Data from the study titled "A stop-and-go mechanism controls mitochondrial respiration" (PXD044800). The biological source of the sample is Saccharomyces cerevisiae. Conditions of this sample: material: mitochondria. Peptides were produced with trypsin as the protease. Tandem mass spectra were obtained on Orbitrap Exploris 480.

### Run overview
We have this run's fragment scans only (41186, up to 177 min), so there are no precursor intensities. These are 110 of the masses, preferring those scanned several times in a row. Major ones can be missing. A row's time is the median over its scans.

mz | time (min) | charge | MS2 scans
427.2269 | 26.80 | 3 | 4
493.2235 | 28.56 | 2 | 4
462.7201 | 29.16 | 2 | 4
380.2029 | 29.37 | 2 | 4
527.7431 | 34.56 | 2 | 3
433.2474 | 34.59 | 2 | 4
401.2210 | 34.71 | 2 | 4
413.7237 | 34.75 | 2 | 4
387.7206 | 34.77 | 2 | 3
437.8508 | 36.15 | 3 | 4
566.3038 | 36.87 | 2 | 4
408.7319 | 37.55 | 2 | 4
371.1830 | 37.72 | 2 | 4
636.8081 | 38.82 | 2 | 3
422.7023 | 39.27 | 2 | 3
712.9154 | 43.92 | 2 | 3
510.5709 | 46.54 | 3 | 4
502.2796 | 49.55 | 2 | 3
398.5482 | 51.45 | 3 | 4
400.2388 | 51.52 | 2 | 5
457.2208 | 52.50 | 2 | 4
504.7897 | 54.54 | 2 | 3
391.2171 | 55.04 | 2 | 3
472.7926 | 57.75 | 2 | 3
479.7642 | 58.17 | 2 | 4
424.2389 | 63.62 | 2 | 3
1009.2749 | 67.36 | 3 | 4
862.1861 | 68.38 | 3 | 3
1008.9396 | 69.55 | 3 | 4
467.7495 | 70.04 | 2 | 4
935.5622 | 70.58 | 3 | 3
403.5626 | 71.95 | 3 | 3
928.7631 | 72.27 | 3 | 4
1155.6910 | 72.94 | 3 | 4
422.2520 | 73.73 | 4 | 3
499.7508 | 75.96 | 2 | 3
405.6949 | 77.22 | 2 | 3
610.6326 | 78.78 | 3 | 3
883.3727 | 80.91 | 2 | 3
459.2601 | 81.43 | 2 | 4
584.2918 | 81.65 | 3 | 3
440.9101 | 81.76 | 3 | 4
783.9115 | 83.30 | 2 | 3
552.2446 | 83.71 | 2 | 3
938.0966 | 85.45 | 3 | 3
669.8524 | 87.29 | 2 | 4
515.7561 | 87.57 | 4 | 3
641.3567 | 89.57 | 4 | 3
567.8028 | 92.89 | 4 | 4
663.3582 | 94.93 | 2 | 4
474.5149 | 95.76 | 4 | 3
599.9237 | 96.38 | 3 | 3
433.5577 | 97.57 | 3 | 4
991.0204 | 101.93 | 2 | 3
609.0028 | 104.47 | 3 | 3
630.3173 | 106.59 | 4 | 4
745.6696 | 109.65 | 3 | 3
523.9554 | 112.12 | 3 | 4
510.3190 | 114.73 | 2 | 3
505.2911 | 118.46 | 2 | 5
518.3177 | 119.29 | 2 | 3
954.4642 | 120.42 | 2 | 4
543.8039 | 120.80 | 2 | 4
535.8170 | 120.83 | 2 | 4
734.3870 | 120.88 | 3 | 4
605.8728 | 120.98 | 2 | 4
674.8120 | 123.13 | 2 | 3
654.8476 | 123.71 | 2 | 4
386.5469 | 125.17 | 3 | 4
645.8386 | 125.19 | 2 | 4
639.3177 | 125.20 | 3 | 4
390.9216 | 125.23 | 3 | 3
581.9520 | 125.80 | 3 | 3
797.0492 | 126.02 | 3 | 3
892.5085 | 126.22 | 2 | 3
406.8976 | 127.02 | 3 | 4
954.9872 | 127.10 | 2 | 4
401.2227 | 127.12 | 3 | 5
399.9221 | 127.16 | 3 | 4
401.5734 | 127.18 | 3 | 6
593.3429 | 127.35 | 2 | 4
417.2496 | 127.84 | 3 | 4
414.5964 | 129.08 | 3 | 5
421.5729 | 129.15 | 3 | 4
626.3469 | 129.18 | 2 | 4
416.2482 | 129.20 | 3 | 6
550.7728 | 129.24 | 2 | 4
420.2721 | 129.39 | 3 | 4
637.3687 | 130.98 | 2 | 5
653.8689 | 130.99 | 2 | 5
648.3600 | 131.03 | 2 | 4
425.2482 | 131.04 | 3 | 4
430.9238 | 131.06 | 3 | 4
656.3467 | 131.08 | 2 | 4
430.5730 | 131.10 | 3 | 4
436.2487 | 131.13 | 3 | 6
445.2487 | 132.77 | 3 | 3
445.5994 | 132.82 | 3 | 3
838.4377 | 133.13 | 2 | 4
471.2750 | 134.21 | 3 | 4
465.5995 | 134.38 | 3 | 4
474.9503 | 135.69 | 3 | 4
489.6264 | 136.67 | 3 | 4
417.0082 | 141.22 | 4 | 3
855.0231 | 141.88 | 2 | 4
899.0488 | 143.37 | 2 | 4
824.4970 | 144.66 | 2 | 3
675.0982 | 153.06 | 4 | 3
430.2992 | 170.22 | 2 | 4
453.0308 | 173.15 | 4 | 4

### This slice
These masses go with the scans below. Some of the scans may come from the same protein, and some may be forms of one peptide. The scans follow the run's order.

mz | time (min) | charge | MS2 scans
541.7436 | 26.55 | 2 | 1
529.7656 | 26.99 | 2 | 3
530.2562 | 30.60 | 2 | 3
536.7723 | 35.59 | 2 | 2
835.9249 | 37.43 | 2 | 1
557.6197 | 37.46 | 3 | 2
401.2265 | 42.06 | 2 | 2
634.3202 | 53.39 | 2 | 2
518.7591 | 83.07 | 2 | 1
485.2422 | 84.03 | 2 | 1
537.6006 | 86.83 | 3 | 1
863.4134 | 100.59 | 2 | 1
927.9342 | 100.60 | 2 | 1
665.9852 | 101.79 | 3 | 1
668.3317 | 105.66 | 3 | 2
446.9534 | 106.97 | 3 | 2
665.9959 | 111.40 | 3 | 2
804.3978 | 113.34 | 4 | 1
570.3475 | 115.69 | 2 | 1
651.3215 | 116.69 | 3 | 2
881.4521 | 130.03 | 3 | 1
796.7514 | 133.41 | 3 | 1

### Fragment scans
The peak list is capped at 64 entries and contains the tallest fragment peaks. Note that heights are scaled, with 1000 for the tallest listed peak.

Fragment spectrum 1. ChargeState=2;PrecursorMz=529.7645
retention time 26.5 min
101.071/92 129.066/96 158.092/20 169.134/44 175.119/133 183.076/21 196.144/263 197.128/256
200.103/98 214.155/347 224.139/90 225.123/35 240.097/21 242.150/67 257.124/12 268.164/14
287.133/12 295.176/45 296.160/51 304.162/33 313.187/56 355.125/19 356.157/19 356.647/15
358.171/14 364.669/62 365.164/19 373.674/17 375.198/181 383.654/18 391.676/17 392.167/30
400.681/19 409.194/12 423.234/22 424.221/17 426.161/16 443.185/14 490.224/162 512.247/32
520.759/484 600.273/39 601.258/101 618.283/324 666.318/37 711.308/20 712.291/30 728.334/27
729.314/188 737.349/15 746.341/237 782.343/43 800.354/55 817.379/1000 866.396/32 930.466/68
Assignment: QIAQQDAER
Estimated confidence: high, 99%
From: Prohibitin-1 (PHB1, P40961)
Peak labels: 101.07 [a1] | 158.09 [y1-NH3] | 175.12 [y1] | 200.10 [int(AQ)] | 214.16 [a2] | 224.14 [b2-H2O] | 225.12 [b2-NH3] | 242.15 [b2] | 257.12 [int(QQ)] | 287.13 [y2-NH3] | 295.18 [b3-H2O] | 296.16 [b3-NH3] | 304.16 [y2] | 313.19 [b3] | 358.17 [y3-NH3] | 364.67 [y6-H2O^2+] | 365.16 [y6-NH3^2+] | 373.67 [y6^2+] | 375.20 [y3] | 400.68 [y7-NH3^2+] | 409.19 [y7^2+] | 423.23 [b4-H2O] | 424.22 [b4-NH3] | 443.19 [int(AQQD)] | 490.22 [y4] | 520.76 [precursor-H2O^2+] | 600.27 [y5-H2O] | 601.26 [y5-NH3] | 618.28 [y5] | 666.32 [b6-H2O] | 728.33 [y6-H2O] | 729.31 [y6-NH3] | 746.34 [y6] | 800.35 [y7-NH3] | 817.38 [y7] | 866.40 [b8-H2O] | 930.47 [y8]

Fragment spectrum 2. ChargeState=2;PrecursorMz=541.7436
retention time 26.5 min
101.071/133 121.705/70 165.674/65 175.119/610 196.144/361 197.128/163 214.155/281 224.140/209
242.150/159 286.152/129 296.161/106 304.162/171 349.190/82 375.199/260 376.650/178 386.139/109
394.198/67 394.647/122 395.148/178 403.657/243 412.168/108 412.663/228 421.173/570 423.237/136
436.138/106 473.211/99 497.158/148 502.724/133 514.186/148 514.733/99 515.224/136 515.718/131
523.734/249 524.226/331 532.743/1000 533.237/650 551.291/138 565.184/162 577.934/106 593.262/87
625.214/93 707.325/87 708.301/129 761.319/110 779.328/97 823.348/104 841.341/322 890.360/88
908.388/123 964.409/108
Against scan 1, the neutral mass is about 23.96 Da heavier. Recurring here: scan 1's b2, y1, y2 and y3. Moved by the same mass, divided by the ion's charge: scan 1's y4 to 514.19, y7 to 841.34, y7^2+ to 421.17.
Assignment: QIAQQDAER + an aluminium ion in place of three protons (+23.958 Da) (site open)
Estimated confidence: fairly high, 90%
From: Prohibitin-1 (PHB1, P40961)
Peak labels: 101.07 [a1] | 175.12 [y1] | 214.16 [a2] | 224.14 [b2-H2O] | 242.15 [b2] | 286.15 [y2-H2O] | 296.16 [b3-NH3] | 304.16 [y2] | 375.20 [y3] | 376.65 [y6-H2O^2+] | 412.17 [y7-H2O^2+] | 412.66 [y7-NH3^2+] | 421.17 [y7^2+] | 423.24 [b4-H2O] | 497.16 [y4-NH3] | 514.19 [y4] | 532.74 [precursor-H2O^2+] | 551.29 [b5-H2O] | 625.21 [y5-NH3] | 761.32 [b7-H2O] | 779.33 [b7] | 841.34 [y7] | 890.36 [b8-H2O]

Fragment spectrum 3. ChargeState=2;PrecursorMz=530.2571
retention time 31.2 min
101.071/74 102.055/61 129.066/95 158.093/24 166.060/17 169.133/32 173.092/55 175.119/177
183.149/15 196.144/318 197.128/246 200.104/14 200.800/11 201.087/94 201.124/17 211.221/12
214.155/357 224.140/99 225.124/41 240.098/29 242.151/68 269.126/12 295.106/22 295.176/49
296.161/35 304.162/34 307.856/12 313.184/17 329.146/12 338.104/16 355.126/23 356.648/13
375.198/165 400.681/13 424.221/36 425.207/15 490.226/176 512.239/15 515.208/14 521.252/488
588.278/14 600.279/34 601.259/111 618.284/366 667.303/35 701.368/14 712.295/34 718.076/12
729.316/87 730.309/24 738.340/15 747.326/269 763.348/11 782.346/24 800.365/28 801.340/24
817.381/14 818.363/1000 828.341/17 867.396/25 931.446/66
Compared with scan 1, this peptide measures about 0.99 Da heavier. Recurring here: that scan's b2, b3, y1, y2, y3, y4 and y5. Moved by the same mass: scan 1's y6 to 747.33, y7 to 818.36, y8 to 931.45.
Assignment: QIAQ[+0.9840]QDAER
Estimated confidence: high, 99%
From: Prohibitin-1 (PHB1, P40961)
Peak labels: 101.07 [a1] | 102.06 [imm(E)] | 158.09 [y1-NH3] | 173.09 [int(AQ[+0.9840]-CO)] | 175.12 [y1] | 201.09 [int(AQ[+0.9840])] | 214.16 [a2] | 224.14 [b2-H2O] | 225.12 [b2-NH3] | 242.15 [b2] | 295.18 [b3-H2O] | 296.16 [b3-NH3] | 304.16 [y2] | 313.18 [b3] | 329.15 [int(AQ[+0.9840]Q)] | 375.20 [y3] | 400.68 [y7-H2O^2+] | 424.22 [b4-H2O] | 425.21 [b4-NH3] | 490.23 [y4] | 521.25 [precursor-H2O^2+] | 600.28 [y5-H2O] | 601.26 [y5-NH3] | 618.28 [y5] | 667.30 [b6-H2O] | 729.32 [y6-H2O] | 738.34 [b7-H2O] | 747.33 [y6] | 801.34 [y7-NH3] | 818.36 [y7] | 931.45 [y8]

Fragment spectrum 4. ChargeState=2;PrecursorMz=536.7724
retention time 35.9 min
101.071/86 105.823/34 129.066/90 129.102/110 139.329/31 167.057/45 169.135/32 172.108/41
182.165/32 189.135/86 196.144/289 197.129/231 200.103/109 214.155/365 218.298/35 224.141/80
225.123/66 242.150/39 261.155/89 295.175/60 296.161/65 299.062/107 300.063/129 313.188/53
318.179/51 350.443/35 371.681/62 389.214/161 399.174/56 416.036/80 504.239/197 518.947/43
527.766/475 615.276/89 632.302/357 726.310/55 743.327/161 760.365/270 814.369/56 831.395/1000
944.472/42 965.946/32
Compared with scan 1, the neutral mass is about 14.02 Da heavier. Shared peaks include that scan's b2 and b3. Moved by the same mass: scan 1's y1 to 189.14, y2 to 318.18, y3 to 389.21, y4 to 504.24, y5 to 632.30.
Assignment: QIAQQDAER[+14.0157]
Estimated confidence: fairly high, 85%
Also possible: QIAQQDAE[+14.0157]R, very low, 5%
From: Prohibitin-1 (PHB1, P40961)
Peak labels (first sequence): 101.07 [a1] | 172.11 [y1-NH3] | 189.14 [y1] | 200.10 [int(AQ)] | 214.16 [a2] | 224.14 [b2-H2O] | 225.12 [b2-NH3] | 242.15 [b2] | 295.18 [b3-H2O] | 296.16 [b3-NH3] | 313.19 [b3] | 318.18 [y2] | 371.68 [y6-H2O^2+] | 389.21 [y3] | 504.24 [y4] | 527.77 [precursor-H2O^2+] | 615.28 [y5-NH3] | 632.30 [y5] | 743.33 [y6-NH3] | 760.37 [y6] | 814.37 [y7-NH3] | 831.40 [y7] | 944.47 [y8]

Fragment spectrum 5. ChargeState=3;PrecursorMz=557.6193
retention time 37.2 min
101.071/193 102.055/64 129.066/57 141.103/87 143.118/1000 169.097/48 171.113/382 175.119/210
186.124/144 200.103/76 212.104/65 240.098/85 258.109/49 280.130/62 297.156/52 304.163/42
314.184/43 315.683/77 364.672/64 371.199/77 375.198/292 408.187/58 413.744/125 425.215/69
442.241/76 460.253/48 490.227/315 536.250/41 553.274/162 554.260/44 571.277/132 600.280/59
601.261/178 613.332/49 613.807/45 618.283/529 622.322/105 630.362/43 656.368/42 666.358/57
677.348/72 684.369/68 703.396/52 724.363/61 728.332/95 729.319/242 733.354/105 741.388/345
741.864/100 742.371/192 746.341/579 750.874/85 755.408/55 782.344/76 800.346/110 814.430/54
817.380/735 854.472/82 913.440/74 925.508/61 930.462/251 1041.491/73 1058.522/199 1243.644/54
Against scan 1, the neutral mass is about 612.32 Da heavier. The peaks in common include scan 1's y1, y2, y3, y4, y5, y6, y7 and y8. Shifted by that mass: that scan's b2 to 854.47 (b7 here), b3 to 925.51 (b8 here).
Assignment: AVEQK[+57.0215]QIAQQDAER
Estimated confidence: fairly high, 90%
From: Prohibitin-1 (PHB1, P40961)
Peak labels: 101.07 [imm(Q)] | 102.06 [imm(E)] | 143.12 [a2] | 171.11 [b2] | 175.12 [y1] | 200.10 [int(AQ)] | 240.10 [int(EQ-H2O)] | 258.11 [int(EQ)] | 304.16 [y2] | 314.18 [int(QK[+57.0215])] | 364.67 [y6-H2O^2+] | 371.20 [b6^2+] | 375.20 [y3] | 442.24 [int(QK[+57.0215]Q)] | 490.23 [y4] | 601.26 [y5-NH3] | 613.33 [b5] | 613.81 [y10-NH3^2+] | 618.28 [y5] | 622.32 [y10^2+] | 677.35 [y11-H2O^2+] | 724.36 [b6-NH3] | 728.33 [y6-H2O] | 729.32 [y6-NH3] | 741.39 [b6] | 741.86 [y12-H2O^2+] | 746.34 [y6] | 750.87 [y12^2+] | 800.35 [y7-NH3] | 817.38 [y7] | 854.47 [b7] | 913.44 [y8-NH3] | 925.51 [b8] | 930.46 [y8] | 1041.49 [y9-NH3] | 1058.52 [y9] | 1243.64 [y10]

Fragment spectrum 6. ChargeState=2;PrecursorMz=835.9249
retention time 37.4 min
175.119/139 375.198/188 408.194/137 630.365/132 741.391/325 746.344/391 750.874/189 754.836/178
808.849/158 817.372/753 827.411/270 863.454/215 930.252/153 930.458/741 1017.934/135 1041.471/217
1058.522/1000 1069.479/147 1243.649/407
Same neutral mass as scan 5, in a different charge state and at about the same time. Shared peaks include scan 5's y1, y3, y6, y7, y8, y9, y10 and y12^2+.
Assignment: AVEQK[+57.0215]QIAQQDAER
Estimated confidence: medium, 75%
From: Prohibitin-1 (PHB1, P40961), if the peptide is right
Peak labels: 175.12 [y1] | 375.20 [y3] | 741.39 [b6] | 746.34 [y6] | 750.87 [y12^2+] | 817.37 [y7] | 827.41 [precursor-NH3^2+] | 930.46 [y8] | 1058.52 [y9] | 1243.65 [y10]

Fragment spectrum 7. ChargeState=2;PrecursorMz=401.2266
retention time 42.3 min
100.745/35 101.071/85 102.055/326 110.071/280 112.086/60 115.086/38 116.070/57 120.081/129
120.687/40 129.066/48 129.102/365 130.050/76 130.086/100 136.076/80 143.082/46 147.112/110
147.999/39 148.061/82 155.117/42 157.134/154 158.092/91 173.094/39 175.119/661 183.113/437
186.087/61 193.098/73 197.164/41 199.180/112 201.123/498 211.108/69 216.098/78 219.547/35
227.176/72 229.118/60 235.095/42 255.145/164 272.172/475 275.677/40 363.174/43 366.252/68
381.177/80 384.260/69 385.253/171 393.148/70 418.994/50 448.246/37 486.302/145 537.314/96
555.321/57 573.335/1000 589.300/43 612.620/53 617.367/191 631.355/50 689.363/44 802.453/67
Assignment: EVSTIPR
Estimated confidence: fairly high, 95%
From: Holocytochrome-c1 synthase (CYT2, Q00873)
Peak labels: 102.06 [a1] | 112.09 [imm(R-NH3)] | 158.09 [y1-NH3] | 175.12 [y1] | 201.12 [a2] | 211.11 [b2-H2O] | 229.12 [b2] | 255.15 [y2-NH3] | 272.17 [y2] | 385.25 [y3] | 486.30 [y4] | 555.32 [y5-H2O] | 573.34 [y5]

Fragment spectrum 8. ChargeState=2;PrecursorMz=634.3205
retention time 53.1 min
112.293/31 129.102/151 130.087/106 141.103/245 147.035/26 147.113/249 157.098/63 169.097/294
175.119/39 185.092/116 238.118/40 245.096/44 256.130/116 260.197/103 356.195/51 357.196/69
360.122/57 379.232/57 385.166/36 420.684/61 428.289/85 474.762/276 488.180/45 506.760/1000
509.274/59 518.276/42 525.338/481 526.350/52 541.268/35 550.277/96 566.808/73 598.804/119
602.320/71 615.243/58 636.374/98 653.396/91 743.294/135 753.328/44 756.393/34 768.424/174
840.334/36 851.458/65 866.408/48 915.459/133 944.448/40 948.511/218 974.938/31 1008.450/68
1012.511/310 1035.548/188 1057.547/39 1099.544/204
Assignment: APSPM[+15.9949]DQPPAIK
Estimated confidence: high, 99%
From: Uncharacterized protein YPR063C (YPR063C, Q12160)
Peak labels: 129.10 [y1-H2O] | 130.09 [y1-NH3] | 141.10 [a2] | 147.11 [y1] | 157.10 [int(PS-CO)] | 169.10 [b2] | 185.09 [int(PS)] | 238.12 [b3-H2O] | 245.10 [int(PM[+15.9949])] | 256.13 [b3] | 260.20 [y2] | 360.12 [int(PM[+15.9949]D)] | 379.23 [int(PPAI)] | 428.29 [y4] | 474.76 [y9-CH4SO^2+] | 488.18 [int(PM[+15.9949]DQ)] | 506.76 [y9^2+] | 518.28 [y10-CH4SO^2+] | 525.34 [y5] | 541.27 [y10-H2O^2+] | 550.28 [y10^2+] | 598.80 [y11^2+] | 602.32 [precursor-CH4SO^2+] | 615.24 [b6] | 636.37 [y6-NH3] | 653.40 [y6] | 743.29 [b7] | 768.42 [y7] | 851.46 [y8-CH4SO] | 915.46 [y8] | 944.45 [b10-CH4SO] | 948.51 [y9-CH4SO] | 1008.45 [b10] | 1012.51 [y9] | 1035.55 [y10-CH4SO] | 1099.54 [y10]

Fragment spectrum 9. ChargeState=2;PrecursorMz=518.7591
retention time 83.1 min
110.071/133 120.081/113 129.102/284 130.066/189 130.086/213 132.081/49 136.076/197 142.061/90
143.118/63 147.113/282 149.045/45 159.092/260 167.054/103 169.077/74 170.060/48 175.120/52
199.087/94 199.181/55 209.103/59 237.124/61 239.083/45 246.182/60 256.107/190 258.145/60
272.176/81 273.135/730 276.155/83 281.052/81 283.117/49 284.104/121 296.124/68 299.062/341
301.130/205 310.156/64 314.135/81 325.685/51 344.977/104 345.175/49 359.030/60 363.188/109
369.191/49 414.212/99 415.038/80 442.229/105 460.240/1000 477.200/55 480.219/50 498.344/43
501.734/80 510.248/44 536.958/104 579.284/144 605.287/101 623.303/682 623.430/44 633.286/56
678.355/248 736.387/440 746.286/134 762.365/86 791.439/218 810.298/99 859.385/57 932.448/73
Assignment: NWIYPSEK
Estimated confidence: high, 99%
From: Holocytochrome-c1 synthase (CYT2, Q00873)
Peak labels: 129.10 [y1-H2O] | 130.09 [y1-NH3] | 136.08 [imm(Y)] | 147.11 [y1] | 159.09 [imm(W)] | 258.15 [y2-H2O] | 273.14 [a2] | 276.16 [y2] | 283.12 [b2-H2O] | 284.10 [b2-NH3] | 296.12 [int(PSE-H2O)] | 301.13 [b2] | 314.14 [int(PSE)] | 345.18 [y3-H2O] | 363.19 [y3] | 414.21 [b3] | 442.23 [y4-H2O] | 460.24 [y4] | 477.20 [int(YPSE)] | 510.25 [precursor-NH3^2+] | 605.29 [y5-H2O] | 623.30 [y5] | 736.39 [y6]

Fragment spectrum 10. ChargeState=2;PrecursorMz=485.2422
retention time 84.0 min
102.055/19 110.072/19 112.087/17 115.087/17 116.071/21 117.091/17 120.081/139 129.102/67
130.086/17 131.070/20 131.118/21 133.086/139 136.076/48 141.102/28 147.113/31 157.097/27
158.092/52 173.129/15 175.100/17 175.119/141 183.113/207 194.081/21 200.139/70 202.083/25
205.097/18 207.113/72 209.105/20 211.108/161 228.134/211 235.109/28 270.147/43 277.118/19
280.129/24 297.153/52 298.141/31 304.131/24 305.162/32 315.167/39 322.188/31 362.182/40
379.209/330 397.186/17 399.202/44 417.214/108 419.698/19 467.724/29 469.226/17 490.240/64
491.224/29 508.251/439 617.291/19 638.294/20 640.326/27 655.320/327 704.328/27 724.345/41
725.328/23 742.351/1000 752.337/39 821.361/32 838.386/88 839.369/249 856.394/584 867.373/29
Assignment: LNSFEGFR
Estimated confidence: high, 99%
From: Holocytochrome-c1 synthase (CYT2, Q00873)
Peak labels: 102.06 [imm(E)] | 112.09 [imm(R-NH3)] | 120.08 [imm(F)] | 158.09 [y1-NH3] | 175.12 [y1] | 200.14 [a2] | 202.08 [int(NS)] | 205.10 [int(GF)] | 207.11 [int(SF-CO)] | 211.11 [b2-NH3] | 228.13 [b2] | 235.11 [int(SF)] | 277.12 [int(FE)] | 297.15 [b3-H2O] | 298.14 [b3-NH3] | 305.16 [y2-NH3] | 315.17 [b3] | 322.19 [y2] | 362.18 [y3-NH3] | 379.21 [y3] | 419.70 [y7-H2O^2+] | 490.24 [y4-H2O] | 491.22 [y4-NH3] | 508.25 [y4] | 638.29 [y5-NH3] | 655.32 [y5] | 724.35 [y6-H2O] | 725.33 [y6-NH3] | 742.35 [y6] | 838.39 [y7-H2O] | 839.37 [y7-NH3] | 856.39 [y7]

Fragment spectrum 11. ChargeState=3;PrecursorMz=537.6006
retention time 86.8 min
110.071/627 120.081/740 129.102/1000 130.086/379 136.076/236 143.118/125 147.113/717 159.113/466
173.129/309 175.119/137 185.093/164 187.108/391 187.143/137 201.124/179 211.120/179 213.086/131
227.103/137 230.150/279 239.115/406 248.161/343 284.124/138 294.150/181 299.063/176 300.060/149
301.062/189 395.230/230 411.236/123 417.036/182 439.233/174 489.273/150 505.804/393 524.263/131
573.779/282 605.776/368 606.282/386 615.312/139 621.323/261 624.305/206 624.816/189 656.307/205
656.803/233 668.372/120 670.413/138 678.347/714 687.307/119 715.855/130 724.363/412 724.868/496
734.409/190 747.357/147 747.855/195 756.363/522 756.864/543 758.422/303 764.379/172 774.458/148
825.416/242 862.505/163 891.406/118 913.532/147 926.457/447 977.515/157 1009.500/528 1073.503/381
Assignment: VSITHM[+15.9949]TFGPEFTK
Estimated confidence: high, 98%
From: Prohibitin-1 (PHB1, P40961)
Peak labels: 110.07 [imm(H)] | 120.08 [imm(F)] | 129.10 [y1-H2O] | 130.09 [y1-NH3] | 147.11 [y1] | 159.11 [a2] | 173.13 [int(SI-CO)] | 187.11 [b2] | 201.12 [int(SI)] | 211.12 [int(TH-CO)] | 227.10 [int(PE)] | 230.15 [y2-H2O] | 239.12 [int(TH)] | 248.16 [y2] | 284.12 [int(GPE)] | 395.23 [y3] | 439.23 [int(SITH)] | 573.78 [y10-CH4SO^2+] | 605.78 [y10^2+] | 606.28 [y10^2+ isotope] | 621.32 [y5] | 624.31 [y11-CH4SO^2+] | 656.31 [y11^2+] | 656.80 [y11^2+ isotope] | 678.35 [y6] | 724.36 [y13-CH4SO^2+] | 724.87 [y13-CH4SO^2+ isotope] | 747.36 [y13-H2O^2+] | 747.86 [y13-NH3^2+] | 756.36 [y13^2+] | 756.86 [y13^2+ isotope] | 825.42 [y7] | 926.46 [y8] | 1009.50 [y9-CH4SO] | 1073.50 [y9]

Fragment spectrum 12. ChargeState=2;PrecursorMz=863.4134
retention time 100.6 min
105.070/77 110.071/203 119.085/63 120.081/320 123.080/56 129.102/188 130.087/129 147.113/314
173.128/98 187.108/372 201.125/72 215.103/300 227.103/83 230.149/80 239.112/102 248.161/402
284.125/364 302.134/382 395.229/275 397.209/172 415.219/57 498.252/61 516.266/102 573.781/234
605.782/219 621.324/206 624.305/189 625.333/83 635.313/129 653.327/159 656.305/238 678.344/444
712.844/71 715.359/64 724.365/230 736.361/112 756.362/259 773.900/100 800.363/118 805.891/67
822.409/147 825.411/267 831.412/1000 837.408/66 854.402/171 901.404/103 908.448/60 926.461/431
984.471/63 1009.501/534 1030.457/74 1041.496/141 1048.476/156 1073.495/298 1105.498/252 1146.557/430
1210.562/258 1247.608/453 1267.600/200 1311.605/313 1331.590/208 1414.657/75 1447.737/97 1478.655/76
Against scan 11, the neutral mass is about 115.03 Da heavier. Recurring here: that scan's y5, y6, y7, y8, y9, y10^2+, y11^2+ and y13^2+. Shifted by that mass: that scan's b2 to 302.13 (b3 here).
Assignment: DVSITHM[+15.9949]TFGPEFTK
Estimated confidence: high, 99%
From: Prohibitin-1 (PHB1, P40961)
Peak labels: 110.07 [imm(H)] | 120.08 [imm(F)] | 129.10 [y1-H2O] | 130.09 [y1-NH3] | 147.11 [y1] | 173.13 [int(SI-CO)] | 187.11 [a2] | 201.13 [int(SI)] | 215.10 [b2] | 227.10 [int(PE)] | 230.15 [y2-H2O] | 239.11 [int(TH)] | 248.16 [y2] | 284.13 [b3-H2O] | 302.13 [b3] | 395.23 [y3] | 397.21 [b4-H2O] | 415.22 [b4] | 498.25 [b5-H2O] | 516.27 [b5] | 573.78 [y10-CH4SO^2+] | 605.78 [y10^2+] | 621.32 [y5] | 624.31 [y11-CH4SO^2+] | 625.33 [a6] | 635.31 [b6-H2O] | 653.33 [b6] | 656.31 [y11^2+] | 678.34 [y6] | 712.84 [y12^2+] | 724.37 [y13-CH4SO^2+] | 736.36 [b7-CH4SO] | 756.36 [y13^2+] | 773.90 [y14-CH4SO^2+] | 800.36 [b7] | 805.89 [y14^2+] | 825.41 [y7] | 831.41 [precursor-CH4SO^2+] | 837.41 [b8-CH4SO] | 854.40 [precursor-H2O^2+] | 901.40 [b8] | 908.45 [y8-H2O] | 926.46 [y8] | 984.47 [b9-CH4SO] | 1009.50 [y9-CH4SO] | 1030.46 [b9-H2O] | 1041.50 [b10-CH4SO] | 1048.48 [b9] | 1073.50 [y9] | 1105.50 [b10] | 1146.56 [y10-CH4SO] | 1210.56 [y10] | 1247.61 [y11-CH4SO] | 1267.60 [b12-CH4SO] | 1311.61 [y11] | 1331.59 [b12] | 1414.66 [b13-CH4SO] | 1478.66 [b13]

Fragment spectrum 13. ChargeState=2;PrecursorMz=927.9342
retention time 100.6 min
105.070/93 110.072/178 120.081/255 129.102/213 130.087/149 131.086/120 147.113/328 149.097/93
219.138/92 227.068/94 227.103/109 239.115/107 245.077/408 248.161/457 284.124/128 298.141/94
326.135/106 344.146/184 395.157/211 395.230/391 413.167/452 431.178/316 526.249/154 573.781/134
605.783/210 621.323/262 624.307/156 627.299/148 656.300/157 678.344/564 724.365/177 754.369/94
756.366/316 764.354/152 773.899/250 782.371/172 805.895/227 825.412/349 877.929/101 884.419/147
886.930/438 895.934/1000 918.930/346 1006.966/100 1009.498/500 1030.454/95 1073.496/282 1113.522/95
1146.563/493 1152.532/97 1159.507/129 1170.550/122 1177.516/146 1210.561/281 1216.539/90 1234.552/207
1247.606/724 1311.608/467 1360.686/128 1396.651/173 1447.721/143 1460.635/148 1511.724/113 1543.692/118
Relative to scan 12, the neutral mass is about 129.04 Da heavier. Recurring here: that scan's y7, y9, y10, y10^2+, y11, y11^2+, y13^2+ and y14^2+. Shifted by that mass: that scan's b2 to 344.15 (b3 here), b3 to 431.18 (b4 here), b6 to 782.37 (b7 here), b8 to 1030.45 (b9 here), b9 to 1177.52 (b10 here).
Assignment: EDVSITHM[+15.9949]TFGPEFTK
Estimated confidence: high, 99%
From: Prohibitin-1 (PHB1, P40961)
Peak labels: 110.07 [imm(H)] | 120.08 [imm(F)] | 129.10 [y1-H2O] | 130.09 [y1-NH3] | 147.11 [y1] | 227.07 [b2-H2O] | 227.10 [int(PE)] | 239.12 [int(TH)] | 245.08 [b2] | 248.16 [y2] | 284.12 [int(GPE)] | 326.14 [b3-H2O] | 344.15 [b3] | 395.23 [y3] | 413.17 [b4-H2O] | 431.18 [b4] | 526.25 [b5-H2O] | 573.78 [y10-CH4SO^2+] | 605.78 [y10^2+] | 621.32 [y5] | 624.31 [y11-CH4SO^2+] | 627.30 [b6-H2O] | 656.30 [y11^2+] | 678.34 [y6] | 724.37 [y13-CH4SO^2+] | 754.37 [a7] | 756.37 [y13^2+] | 764.35 [b7-H2O] | 773.90 [y14-CH4SO^2+] | 782.37 [b7] | 805.90 [y14^2+] | 825.41 [y7] | 895.93 [precursor-CH4SO^2+] | 918.93 [precursor-H2O^2+] | 1009.50 [y9-CH4SO] | 1030.45 [b9] | 1073.50 [y9] | 1113.52 [b10-CH4SO] | 1146.56 [y10-CH4SO] | 1159.51 [b10-H2O] | 1170.55 [b11-CH4SO] | 1177.52 [b10] | 1210.56 [y10] | 1216.54 [b11-H2O] | 1234.55 [b11] | 1247.61 [y11-CH4SO] | 1311.61 [y11] | 1360.69 [y12-CH4SO] | 1447.72 [y13-CH4SO] | 1460.64 [b13] | 1511.72 [y13]

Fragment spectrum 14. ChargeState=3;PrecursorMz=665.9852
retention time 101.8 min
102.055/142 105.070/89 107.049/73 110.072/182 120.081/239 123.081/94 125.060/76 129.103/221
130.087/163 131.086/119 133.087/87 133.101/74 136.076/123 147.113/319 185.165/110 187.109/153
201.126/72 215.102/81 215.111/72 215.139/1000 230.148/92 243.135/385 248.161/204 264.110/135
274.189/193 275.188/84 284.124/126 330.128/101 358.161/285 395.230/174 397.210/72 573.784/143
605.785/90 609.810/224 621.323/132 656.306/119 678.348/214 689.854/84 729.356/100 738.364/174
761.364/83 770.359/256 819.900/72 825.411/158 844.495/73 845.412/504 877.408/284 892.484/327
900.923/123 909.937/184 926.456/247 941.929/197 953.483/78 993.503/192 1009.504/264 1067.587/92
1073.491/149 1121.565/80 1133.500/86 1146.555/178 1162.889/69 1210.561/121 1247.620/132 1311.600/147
Relative to scan 13, the neutral mass is about 141.08 Da heavier. Shared peaks include scan 13's y5, y6, y7, y9, y10, y10^2+, y11 and y11^2+.
Assignment: LEDVS[+27.9949]ITHM[+15.9949]TFGPEFTK
Estimated confidence: fairly high, 85%
From: Prohibitin-1 (PHB1, P40961)
Peak labels: 102.06 [imm(E)] | 110.07 [imm(H)] | 120.08 [imm(F)] | 129.10 [y1-H2O] | 130.09 [y1-NH3] | 147.11 [y1] | 187.11 [int(DV-CO)] | 215.10 [int(DV)] | 215.14 [a2] | 230.15 [y2-H2O] | 243.14 [b2] | 248.16 [y2] | 284.12 [int(GPE)] | 330.13 [int(DVS[+27.9949])] | 358.16 [b3] | 395.23 [y3] | 573.78 [y10-CH4SO^2+] | 605.79 [y10^2+] | 621.32 [y5] | 656.31 [y11^2+] | 678.35 [y6] | 738.36 [y13-CH4SO^2+] | 761.36 [y13-H2O^2+] | 770.36 [y13^2+] | 819.90 [y14^2+] | 825.41 [y7] | 845.41 [y15-CH4SO^2+] | 877.41 [y15^2+] | 909.94 [y16-CH4SO^2+] | 926.46 [y8] | 941.93 [y16^2+] | 1009.50 [y9-CH4SO] | 1073.49 [y9] | 1146.56 [y10-CH4SO] | 1210.56 [y10] | 1311.60 [y11]

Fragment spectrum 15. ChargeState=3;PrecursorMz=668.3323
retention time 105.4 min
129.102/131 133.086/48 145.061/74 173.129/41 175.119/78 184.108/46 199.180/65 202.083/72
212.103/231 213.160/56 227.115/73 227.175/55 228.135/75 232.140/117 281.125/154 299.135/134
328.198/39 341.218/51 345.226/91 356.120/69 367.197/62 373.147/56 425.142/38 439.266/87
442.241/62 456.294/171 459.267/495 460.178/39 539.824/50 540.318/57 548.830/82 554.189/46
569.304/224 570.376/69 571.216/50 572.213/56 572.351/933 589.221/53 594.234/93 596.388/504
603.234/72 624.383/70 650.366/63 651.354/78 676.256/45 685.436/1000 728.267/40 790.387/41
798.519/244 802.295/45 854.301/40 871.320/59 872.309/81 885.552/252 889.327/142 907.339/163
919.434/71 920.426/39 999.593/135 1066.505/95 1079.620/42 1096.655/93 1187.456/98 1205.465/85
Assignment: SGGGNSESSGSPNSLLLNIGR
Estimated confidence: high, 99%
From: Prohibitin-1 (PHB1, P40961)
Peak labels: 145.06 [b2] | 175.12 [y1] | 184.11 [int(PN-CO)] | 199.18 [int(LL-CO)] | 202.08 [b3] | 212.10 [int(PN)] | 227.18 [int(LL)] | 228.14 [int(LN)] | 232.14 [y2] | 281.13 [int(SPN-H2O)] | 299.14 [int(SPN)] | 328.20 [y3-NH3] | 341.22 [int(LLN)] | 345.23 [y3] | 356.12 [b5-NH3] | 373.15 [b5] | 442.24 [y4-NH3] | 459.27 [y4] | 460.18 [b6] | 539.82 [y10-H2O^2+] | 540.32 [y10-NH3^2+] | 548.83 [y10^2+] | 571.22 [b7-H2O] | 572.35 [y5] | 589.22 [b7] | 676.26 [b8] | 685.44 [y6] | 798.52 [y7] | 802.30 [b10-H2O] | 885.55 [y8] | 889.33 [b11-H2O] | 907.34 [b11] | 999.59 [y9] | 1079.62 [y10-NH3] | 1096.66 [y10] | 1187.46 [b14-H2O] | 1205.47 [b14]

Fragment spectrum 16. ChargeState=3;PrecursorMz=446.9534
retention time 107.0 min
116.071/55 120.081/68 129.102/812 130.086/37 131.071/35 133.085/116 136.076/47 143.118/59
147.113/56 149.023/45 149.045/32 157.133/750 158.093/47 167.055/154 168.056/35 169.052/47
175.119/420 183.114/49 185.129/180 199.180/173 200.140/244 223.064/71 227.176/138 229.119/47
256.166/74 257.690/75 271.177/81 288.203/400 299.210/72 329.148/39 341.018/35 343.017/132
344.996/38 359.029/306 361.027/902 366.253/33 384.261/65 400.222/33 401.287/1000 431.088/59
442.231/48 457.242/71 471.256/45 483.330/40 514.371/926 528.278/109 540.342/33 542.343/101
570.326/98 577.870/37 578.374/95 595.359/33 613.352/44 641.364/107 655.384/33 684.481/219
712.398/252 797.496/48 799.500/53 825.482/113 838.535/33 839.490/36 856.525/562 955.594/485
Assignment: ALAKVGDGLLLIR
Estimated confidence: high, 99%
From: Prohibitin-1 (PHB1, P40961)
Peak labels: 157.13 [a2] | 158.09 [y1-NH3] | 175.12 [y1] | 185.13 [b2] | 199.18 [int(LL-CO)] | 200.14 [int(AK)] | 227.18 [int(LL)] | 256.17 [b3] | 257.69 [y4^2+] | 271.18 [y2-NH3] | 288.20 [y2] | 299.21 [int(AKV)] | 329.15 [int(VGDG)] | 366.25 [b4-H2O] | 384.26 [b4] | 400.22 [int(KVGD)] | 401.29 [y3] | 483.33 [b5] | 514.37 [y4] | 542.34 [y10^2+] | 577.87 [y11^2+] | 655.38 [b7] | 684.48 [y6] | 712.40 [b8] | 799.50 [y7] | 825.48 [b9] | 839.49 [y8-NH3] | 856.53 [y8] | 955.59 [y9]

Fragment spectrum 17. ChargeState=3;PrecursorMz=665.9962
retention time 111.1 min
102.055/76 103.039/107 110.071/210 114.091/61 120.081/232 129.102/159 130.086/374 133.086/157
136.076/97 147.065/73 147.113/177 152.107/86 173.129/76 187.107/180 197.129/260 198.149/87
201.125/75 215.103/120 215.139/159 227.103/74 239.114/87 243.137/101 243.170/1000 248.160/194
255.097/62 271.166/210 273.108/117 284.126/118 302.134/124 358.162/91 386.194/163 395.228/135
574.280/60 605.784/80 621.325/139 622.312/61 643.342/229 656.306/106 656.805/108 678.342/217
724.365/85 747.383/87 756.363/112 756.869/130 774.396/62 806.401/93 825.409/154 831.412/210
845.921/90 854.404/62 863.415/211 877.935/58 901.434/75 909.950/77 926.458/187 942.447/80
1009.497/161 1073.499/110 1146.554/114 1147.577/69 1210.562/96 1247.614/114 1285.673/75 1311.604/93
Assignment: unidentified

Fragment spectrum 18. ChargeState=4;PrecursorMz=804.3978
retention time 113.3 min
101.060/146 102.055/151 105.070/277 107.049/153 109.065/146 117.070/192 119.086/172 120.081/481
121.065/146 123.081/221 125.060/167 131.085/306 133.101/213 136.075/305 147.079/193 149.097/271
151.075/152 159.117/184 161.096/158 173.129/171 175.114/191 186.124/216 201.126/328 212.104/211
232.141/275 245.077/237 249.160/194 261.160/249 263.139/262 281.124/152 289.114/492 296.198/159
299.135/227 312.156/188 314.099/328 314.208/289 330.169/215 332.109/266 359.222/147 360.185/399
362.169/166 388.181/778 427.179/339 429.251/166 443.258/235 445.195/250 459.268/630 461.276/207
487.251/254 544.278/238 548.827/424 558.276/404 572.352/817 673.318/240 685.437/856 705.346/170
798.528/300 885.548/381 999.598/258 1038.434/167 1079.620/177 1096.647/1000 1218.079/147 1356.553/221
Relative to scan 15, the neutral mass is about 1211.59 Da heavier. Recurring here: that scan's y4, y5, y6, y7, y8, y9, y10 and y10^2+.
Assignment: SSNVVYLPSQHSGGGNSESSGSPNSLLLNIGR
Estimated confidence: fairly high, 90%
From: Prohibitin-1 (PHB1, P40961)
Peak labels: 102.06 [imm(E)] | 136.08 [imm(Y)] | 173.13 [int(SL-CO)] | 201.13 [int(SL)] | 212.10 [int(PN)] | 232.14 [y2] | 263.14 [int(VY)] | 281.12 [int(SPN-H2O)] | 289.11 [b3] | 296.20 [int(SLL-H2O)] | 299.14 [int(SPN)] | 314.21 [int(SLL)] | 360.19 [a4] | 388.18 [b4] | 459.27 [y4] | 487.25 [b5] | 548.83 [y10^2+] | 572.35 [y5] | 685.44 [y6] | 798.53 [y7] | 885.55 [y8] | 999.60 [y9] | 1079.62 [y10-NH3] | 1096.65 [y10] | 1218.08 [y25-NH3^2+]

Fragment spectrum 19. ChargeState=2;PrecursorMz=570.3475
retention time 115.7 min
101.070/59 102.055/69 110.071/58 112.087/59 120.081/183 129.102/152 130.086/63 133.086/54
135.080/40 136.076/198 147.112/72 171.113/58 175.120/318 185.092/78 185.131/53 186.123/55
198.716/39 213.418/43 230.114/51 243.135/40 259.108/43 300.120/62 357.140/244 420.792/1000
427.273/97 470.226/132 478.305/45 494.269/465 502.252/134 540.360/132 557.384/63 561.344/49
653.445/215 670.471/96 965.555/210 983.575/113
Assignment: [+27.9949]-VGDGLLLIRR
Estimated confidence: fairly high, 90%
From: Prohibitin-1 (PHB1, P40961)
Peak labels: 112.09 [imm(R-NH3)] | 171.11 [int(GL)] | 175.12 [y1] | 185.09 [b2] | 300.12 [b3] | 357.14 [b4] | 420.79 [y7^2+] | 427.27 [y3-NH3] | 470.23 [b5] | 478.31 [y8^2+] | 540.36 [y4-NH3] | 557.38 [y4] | 561.34 [precursor-H2O^2+] | 653.45 [y5-NH3] | 670.47 [y5]

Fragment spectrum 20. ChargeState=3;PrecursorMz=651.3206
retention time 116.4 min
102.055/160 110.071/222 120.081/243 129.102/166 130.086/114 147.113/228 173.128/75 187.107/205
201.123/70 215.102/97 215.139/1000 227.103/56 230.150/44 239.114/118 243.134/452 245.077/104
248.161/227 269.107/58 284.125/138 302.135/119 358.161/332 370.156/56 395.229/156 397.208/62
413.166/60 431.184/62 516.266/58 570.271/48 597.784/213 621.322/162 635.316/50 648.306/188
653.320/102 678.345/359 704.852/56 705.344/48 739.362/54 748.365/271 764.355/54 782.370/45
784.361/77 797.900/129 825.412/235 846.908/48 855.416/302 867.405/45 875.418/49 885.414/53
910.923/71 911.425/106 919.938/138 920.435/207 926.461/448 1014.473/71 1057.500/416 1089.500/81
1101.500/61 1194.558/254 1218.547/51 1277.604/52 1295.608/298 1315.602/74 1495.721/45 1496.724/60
Relative to scan 14, the neutral mass is about 43.99 Da lighter. The peaks in common include scan 14's b3, y1, y2, y3, y5, y6, y7 and y8. Moved by the same mass, divided by the ion's charge: that scan's y13^2+ to 748.37, y14^2+ to 797.90, y15^2+ to 855.42, y16^2+ to 919.94.
Assignment: LEDVSITHMTFGPEFTK
Estimated confidence: high, 99%
From: Prohibitin-1 (PHB1, P40961)
Peak labels: 102.06 [imm(E)] | 110.07 [imm(H)] | 120.08 [imm(F)] | 129.10 [y1-H2O] | 130.09 [y1-NH3] | 147.11 [y1] | 173.13 [int(SI-CO)] | 187.11 [int(VS)] | 201.12 [int(SI)] | 215.10 [int(DV)] | 215.14 [a2] | 227.10 [int(PE)] | 230.15 [y2-H2O] | 239.11 [int(TH)] | 243.13 [b2] | 245.08 [int(ED)] | 248.16 [y2] | 269.11 [int(HM)] | 284.13 [int(GPE)] | 302.14 [int(DVS)] | 358.16 [b3] | 370.16 [int(THM)] | 395.23 [y3] | 597.78 [y10^2+] | 621.32 [y5] | 648.31 [y11^2+] | 678.35 [y6] | 704.85 [y12^2+] | 739.36 [y13-H2O^2+] | 748.37 [y13^2+] | 797.90 [y14^2+] | 825.41 [y7] | 846.91 [y15-NH3^2+] | 855.42 [y15^2+] | 910.92 [y16-H2O^2+] | 911.43 [y16-NH3^2+] | 919.94 [y16^2+] | 920.44 [y16^2+ isotope] | 926.46 [y8] | 1057.50 [y9] | 1194.56 [y10] | 1277.60 [y11-H2O] | 1295.61 [y11] | 1495.72 [y13] | 1496.72 [y13 isotope]

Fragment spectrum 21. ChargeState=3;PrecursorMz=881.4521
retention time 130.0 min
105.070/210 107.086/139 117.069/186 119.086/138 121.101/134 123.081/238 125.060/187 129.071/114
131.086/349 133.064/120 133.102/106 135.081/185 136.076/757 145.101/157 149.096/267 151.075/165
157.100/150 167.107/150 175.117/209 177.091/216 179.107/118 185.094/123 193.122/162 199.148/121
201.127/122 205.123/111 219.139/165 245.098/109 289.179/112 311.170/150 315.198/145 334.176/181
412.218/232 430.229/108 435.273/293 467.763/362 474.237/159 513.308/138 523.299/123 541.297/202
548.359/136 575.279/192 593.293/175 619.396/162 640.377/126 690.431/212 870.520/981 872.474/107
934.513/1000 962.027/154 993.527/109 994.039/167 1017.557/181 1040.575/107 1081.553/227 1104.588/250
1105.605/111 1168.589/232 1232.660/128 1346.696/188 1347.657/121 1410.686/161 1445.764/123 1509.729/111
Assignment: GLYSATPSISGVVNQSM[+15.9949]PM[+15.9949]AAIFLR
Estimated confidence: high, 99%
From: Uncharacterized protein YPR063C (YPR063C, Q12160)
Peak labels: 136.08 [imm(Y)] | 175.12 [y1] | 334.18 [b3] | 435.27 [y3] | 467.76 [y8^2+] | 474.24 [b5-H2O] | 541.30 [int(PSISGV)] | 548.36 [y4] | 575.28 [b6-H2O] | 593.29 [b6] | 619.40 [y5] | 690.43 [y6] | 870.52 [y8-CH4SO] | 934.51 [y8] | 1017.56 [y9-CH4SO] | 1081.55 [y9] | 1104.59 [y10-CH4SO] | 1168.59 [y10] | 1232.66 [b13] | 1346.70 [b14] | 1410.69 [y12] | 1445.76 [y13-CH4SO]

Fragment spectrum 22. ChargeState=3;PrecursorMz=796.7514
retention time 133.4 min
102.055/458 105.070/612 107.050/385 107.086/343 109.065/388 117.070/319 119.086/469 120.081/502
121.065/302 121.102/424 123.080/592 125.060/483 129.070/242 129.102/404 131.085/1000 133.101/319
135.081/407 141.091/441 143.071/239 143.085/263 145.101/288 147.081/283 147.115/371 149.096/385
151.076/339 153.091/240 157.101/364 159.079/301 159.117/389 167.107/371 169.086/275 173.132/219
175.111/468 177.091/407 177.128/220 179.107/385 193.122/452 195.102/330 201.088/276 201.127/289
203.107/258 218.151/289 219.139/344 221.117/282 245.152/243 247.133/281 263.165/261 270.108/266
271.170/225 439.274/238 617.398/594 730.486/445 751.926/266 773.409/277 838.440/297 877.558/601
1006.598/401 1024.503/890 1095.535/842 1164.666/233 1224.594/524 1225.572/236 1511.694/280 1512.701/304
Assignment: [-17.0265]-QASVIRAEGEAESAEFISKALAK
Estimated confidence: high, 99%
From: Prohibitin-1 (PHB1, P40961)
Peak labels: 102.06 [imm(E)] | 120.08 [imm(F)] | 129.10 [y1-H2O] | 147.12 [y1] | 193.12 [y4-NH3^2+] | 201.13 [y2-NH3] | 218.15 [y2] | 270.11 [b3] | 439.27 [y8^2+] | 617.40 [y6] | 730.49 [y7] | 838.44 [b8] | 877.56 [y8] | 1006.60 [y9] | 1024.50 [b10] | 1095.54 [b11] | 1164.67 [y11] | 1224.59 [b12] | 1511.69 [b15] | 1512.70 [b15 isotope]

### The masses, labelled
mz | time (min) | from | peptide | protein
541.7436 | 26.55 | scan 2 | QIAQQDAER with an aluminium ion in place of three protons (+23.958 Da); the site is not settled | PHB1
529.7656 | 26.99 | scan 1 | QIAQQDAER | PHB1
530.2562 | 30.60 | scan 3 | QIAQ[+0.9840]QDAER | PHB1
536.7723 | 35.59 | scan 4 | QIAQQDAER[+14.0157] (site uncertain) | PHB1
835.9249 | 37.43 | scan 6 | AVEQK[+57.0215]QIAQQDAER (uncertain) | PHB1, if the peptide is right
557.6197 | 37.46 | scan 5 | AVEQK[+57.0215]QIAQQDAER | PHB1
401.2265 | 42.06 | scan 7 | EVSTIPR | CYT2
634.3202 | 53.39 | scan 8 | APSPM[+15.9949]DQPPAIK | YPR063C
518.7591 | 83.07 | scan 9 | NWIYPSEK | CYT2
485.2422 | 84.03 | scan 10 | LNSFEGFR | CYT2
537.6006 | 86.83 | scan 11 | VSITHM[+15.9949]TFGPEFTK | PHB1
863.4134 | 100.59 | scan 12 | DVSITHM[+15.9949]TFGPEFTK | PHB1
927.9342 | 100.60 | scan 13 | EDVSITHM[+15.9949]TFGPEFTK | PHB1
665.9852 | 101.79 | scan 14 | LEDVS[+27.9949]ITHM[+15.9949]TFGPEFTK | PHB1
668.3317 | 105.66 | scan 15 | SGGGNSESSGSPNSLLLNIGR | PHB1
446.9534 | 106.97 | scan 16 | ALAKVGDGLLLIR | PHB1
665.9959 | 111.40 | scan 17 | not assigned | -
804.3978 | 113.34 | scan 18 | SSNVVYLPSQHSGGGNSESSGSPNSLLLNIGR | PHB1
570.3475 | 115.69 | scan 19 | [+27.9949]-VGDGLLLIRR | PHB1
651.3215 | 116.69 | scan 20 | LEDVSITHMTFGPEFTK | PHB1
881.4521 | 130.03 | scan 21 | GLYSATPSISGVVNQSM[+15.9949]PM[+15.9949]AAIFLR | YPR063C
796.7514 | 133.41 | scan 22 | [-17.0265]-QASVIRAEGEAESAEFISKALAK | PHB1

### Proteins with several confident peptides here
- Scans 1, 2, 3, 4, 5, 11, 12, 13, 14, 15, 16, 18, 19, 20 and 22: 11 peptides of Prohibitin-1 (PHB1, P40961). These scans cover residues 167-197, 210-242 and 256-287 of its 287 residues. Scan 6 may belong here too.
- Scans 7, 9 and 10: 3 peptides of Holocytochrome-c1 synthase (CYT2, Q00873). These scans cover residues 65-71, 77-84 and 208-215 of its 224 residues.
- Scans 8 and 21: 2 peptides of Uncharacterized protein YPR063C (YPR063C, Q12160). These scans cover residues 23-47 and 79-90 of its 140 residues.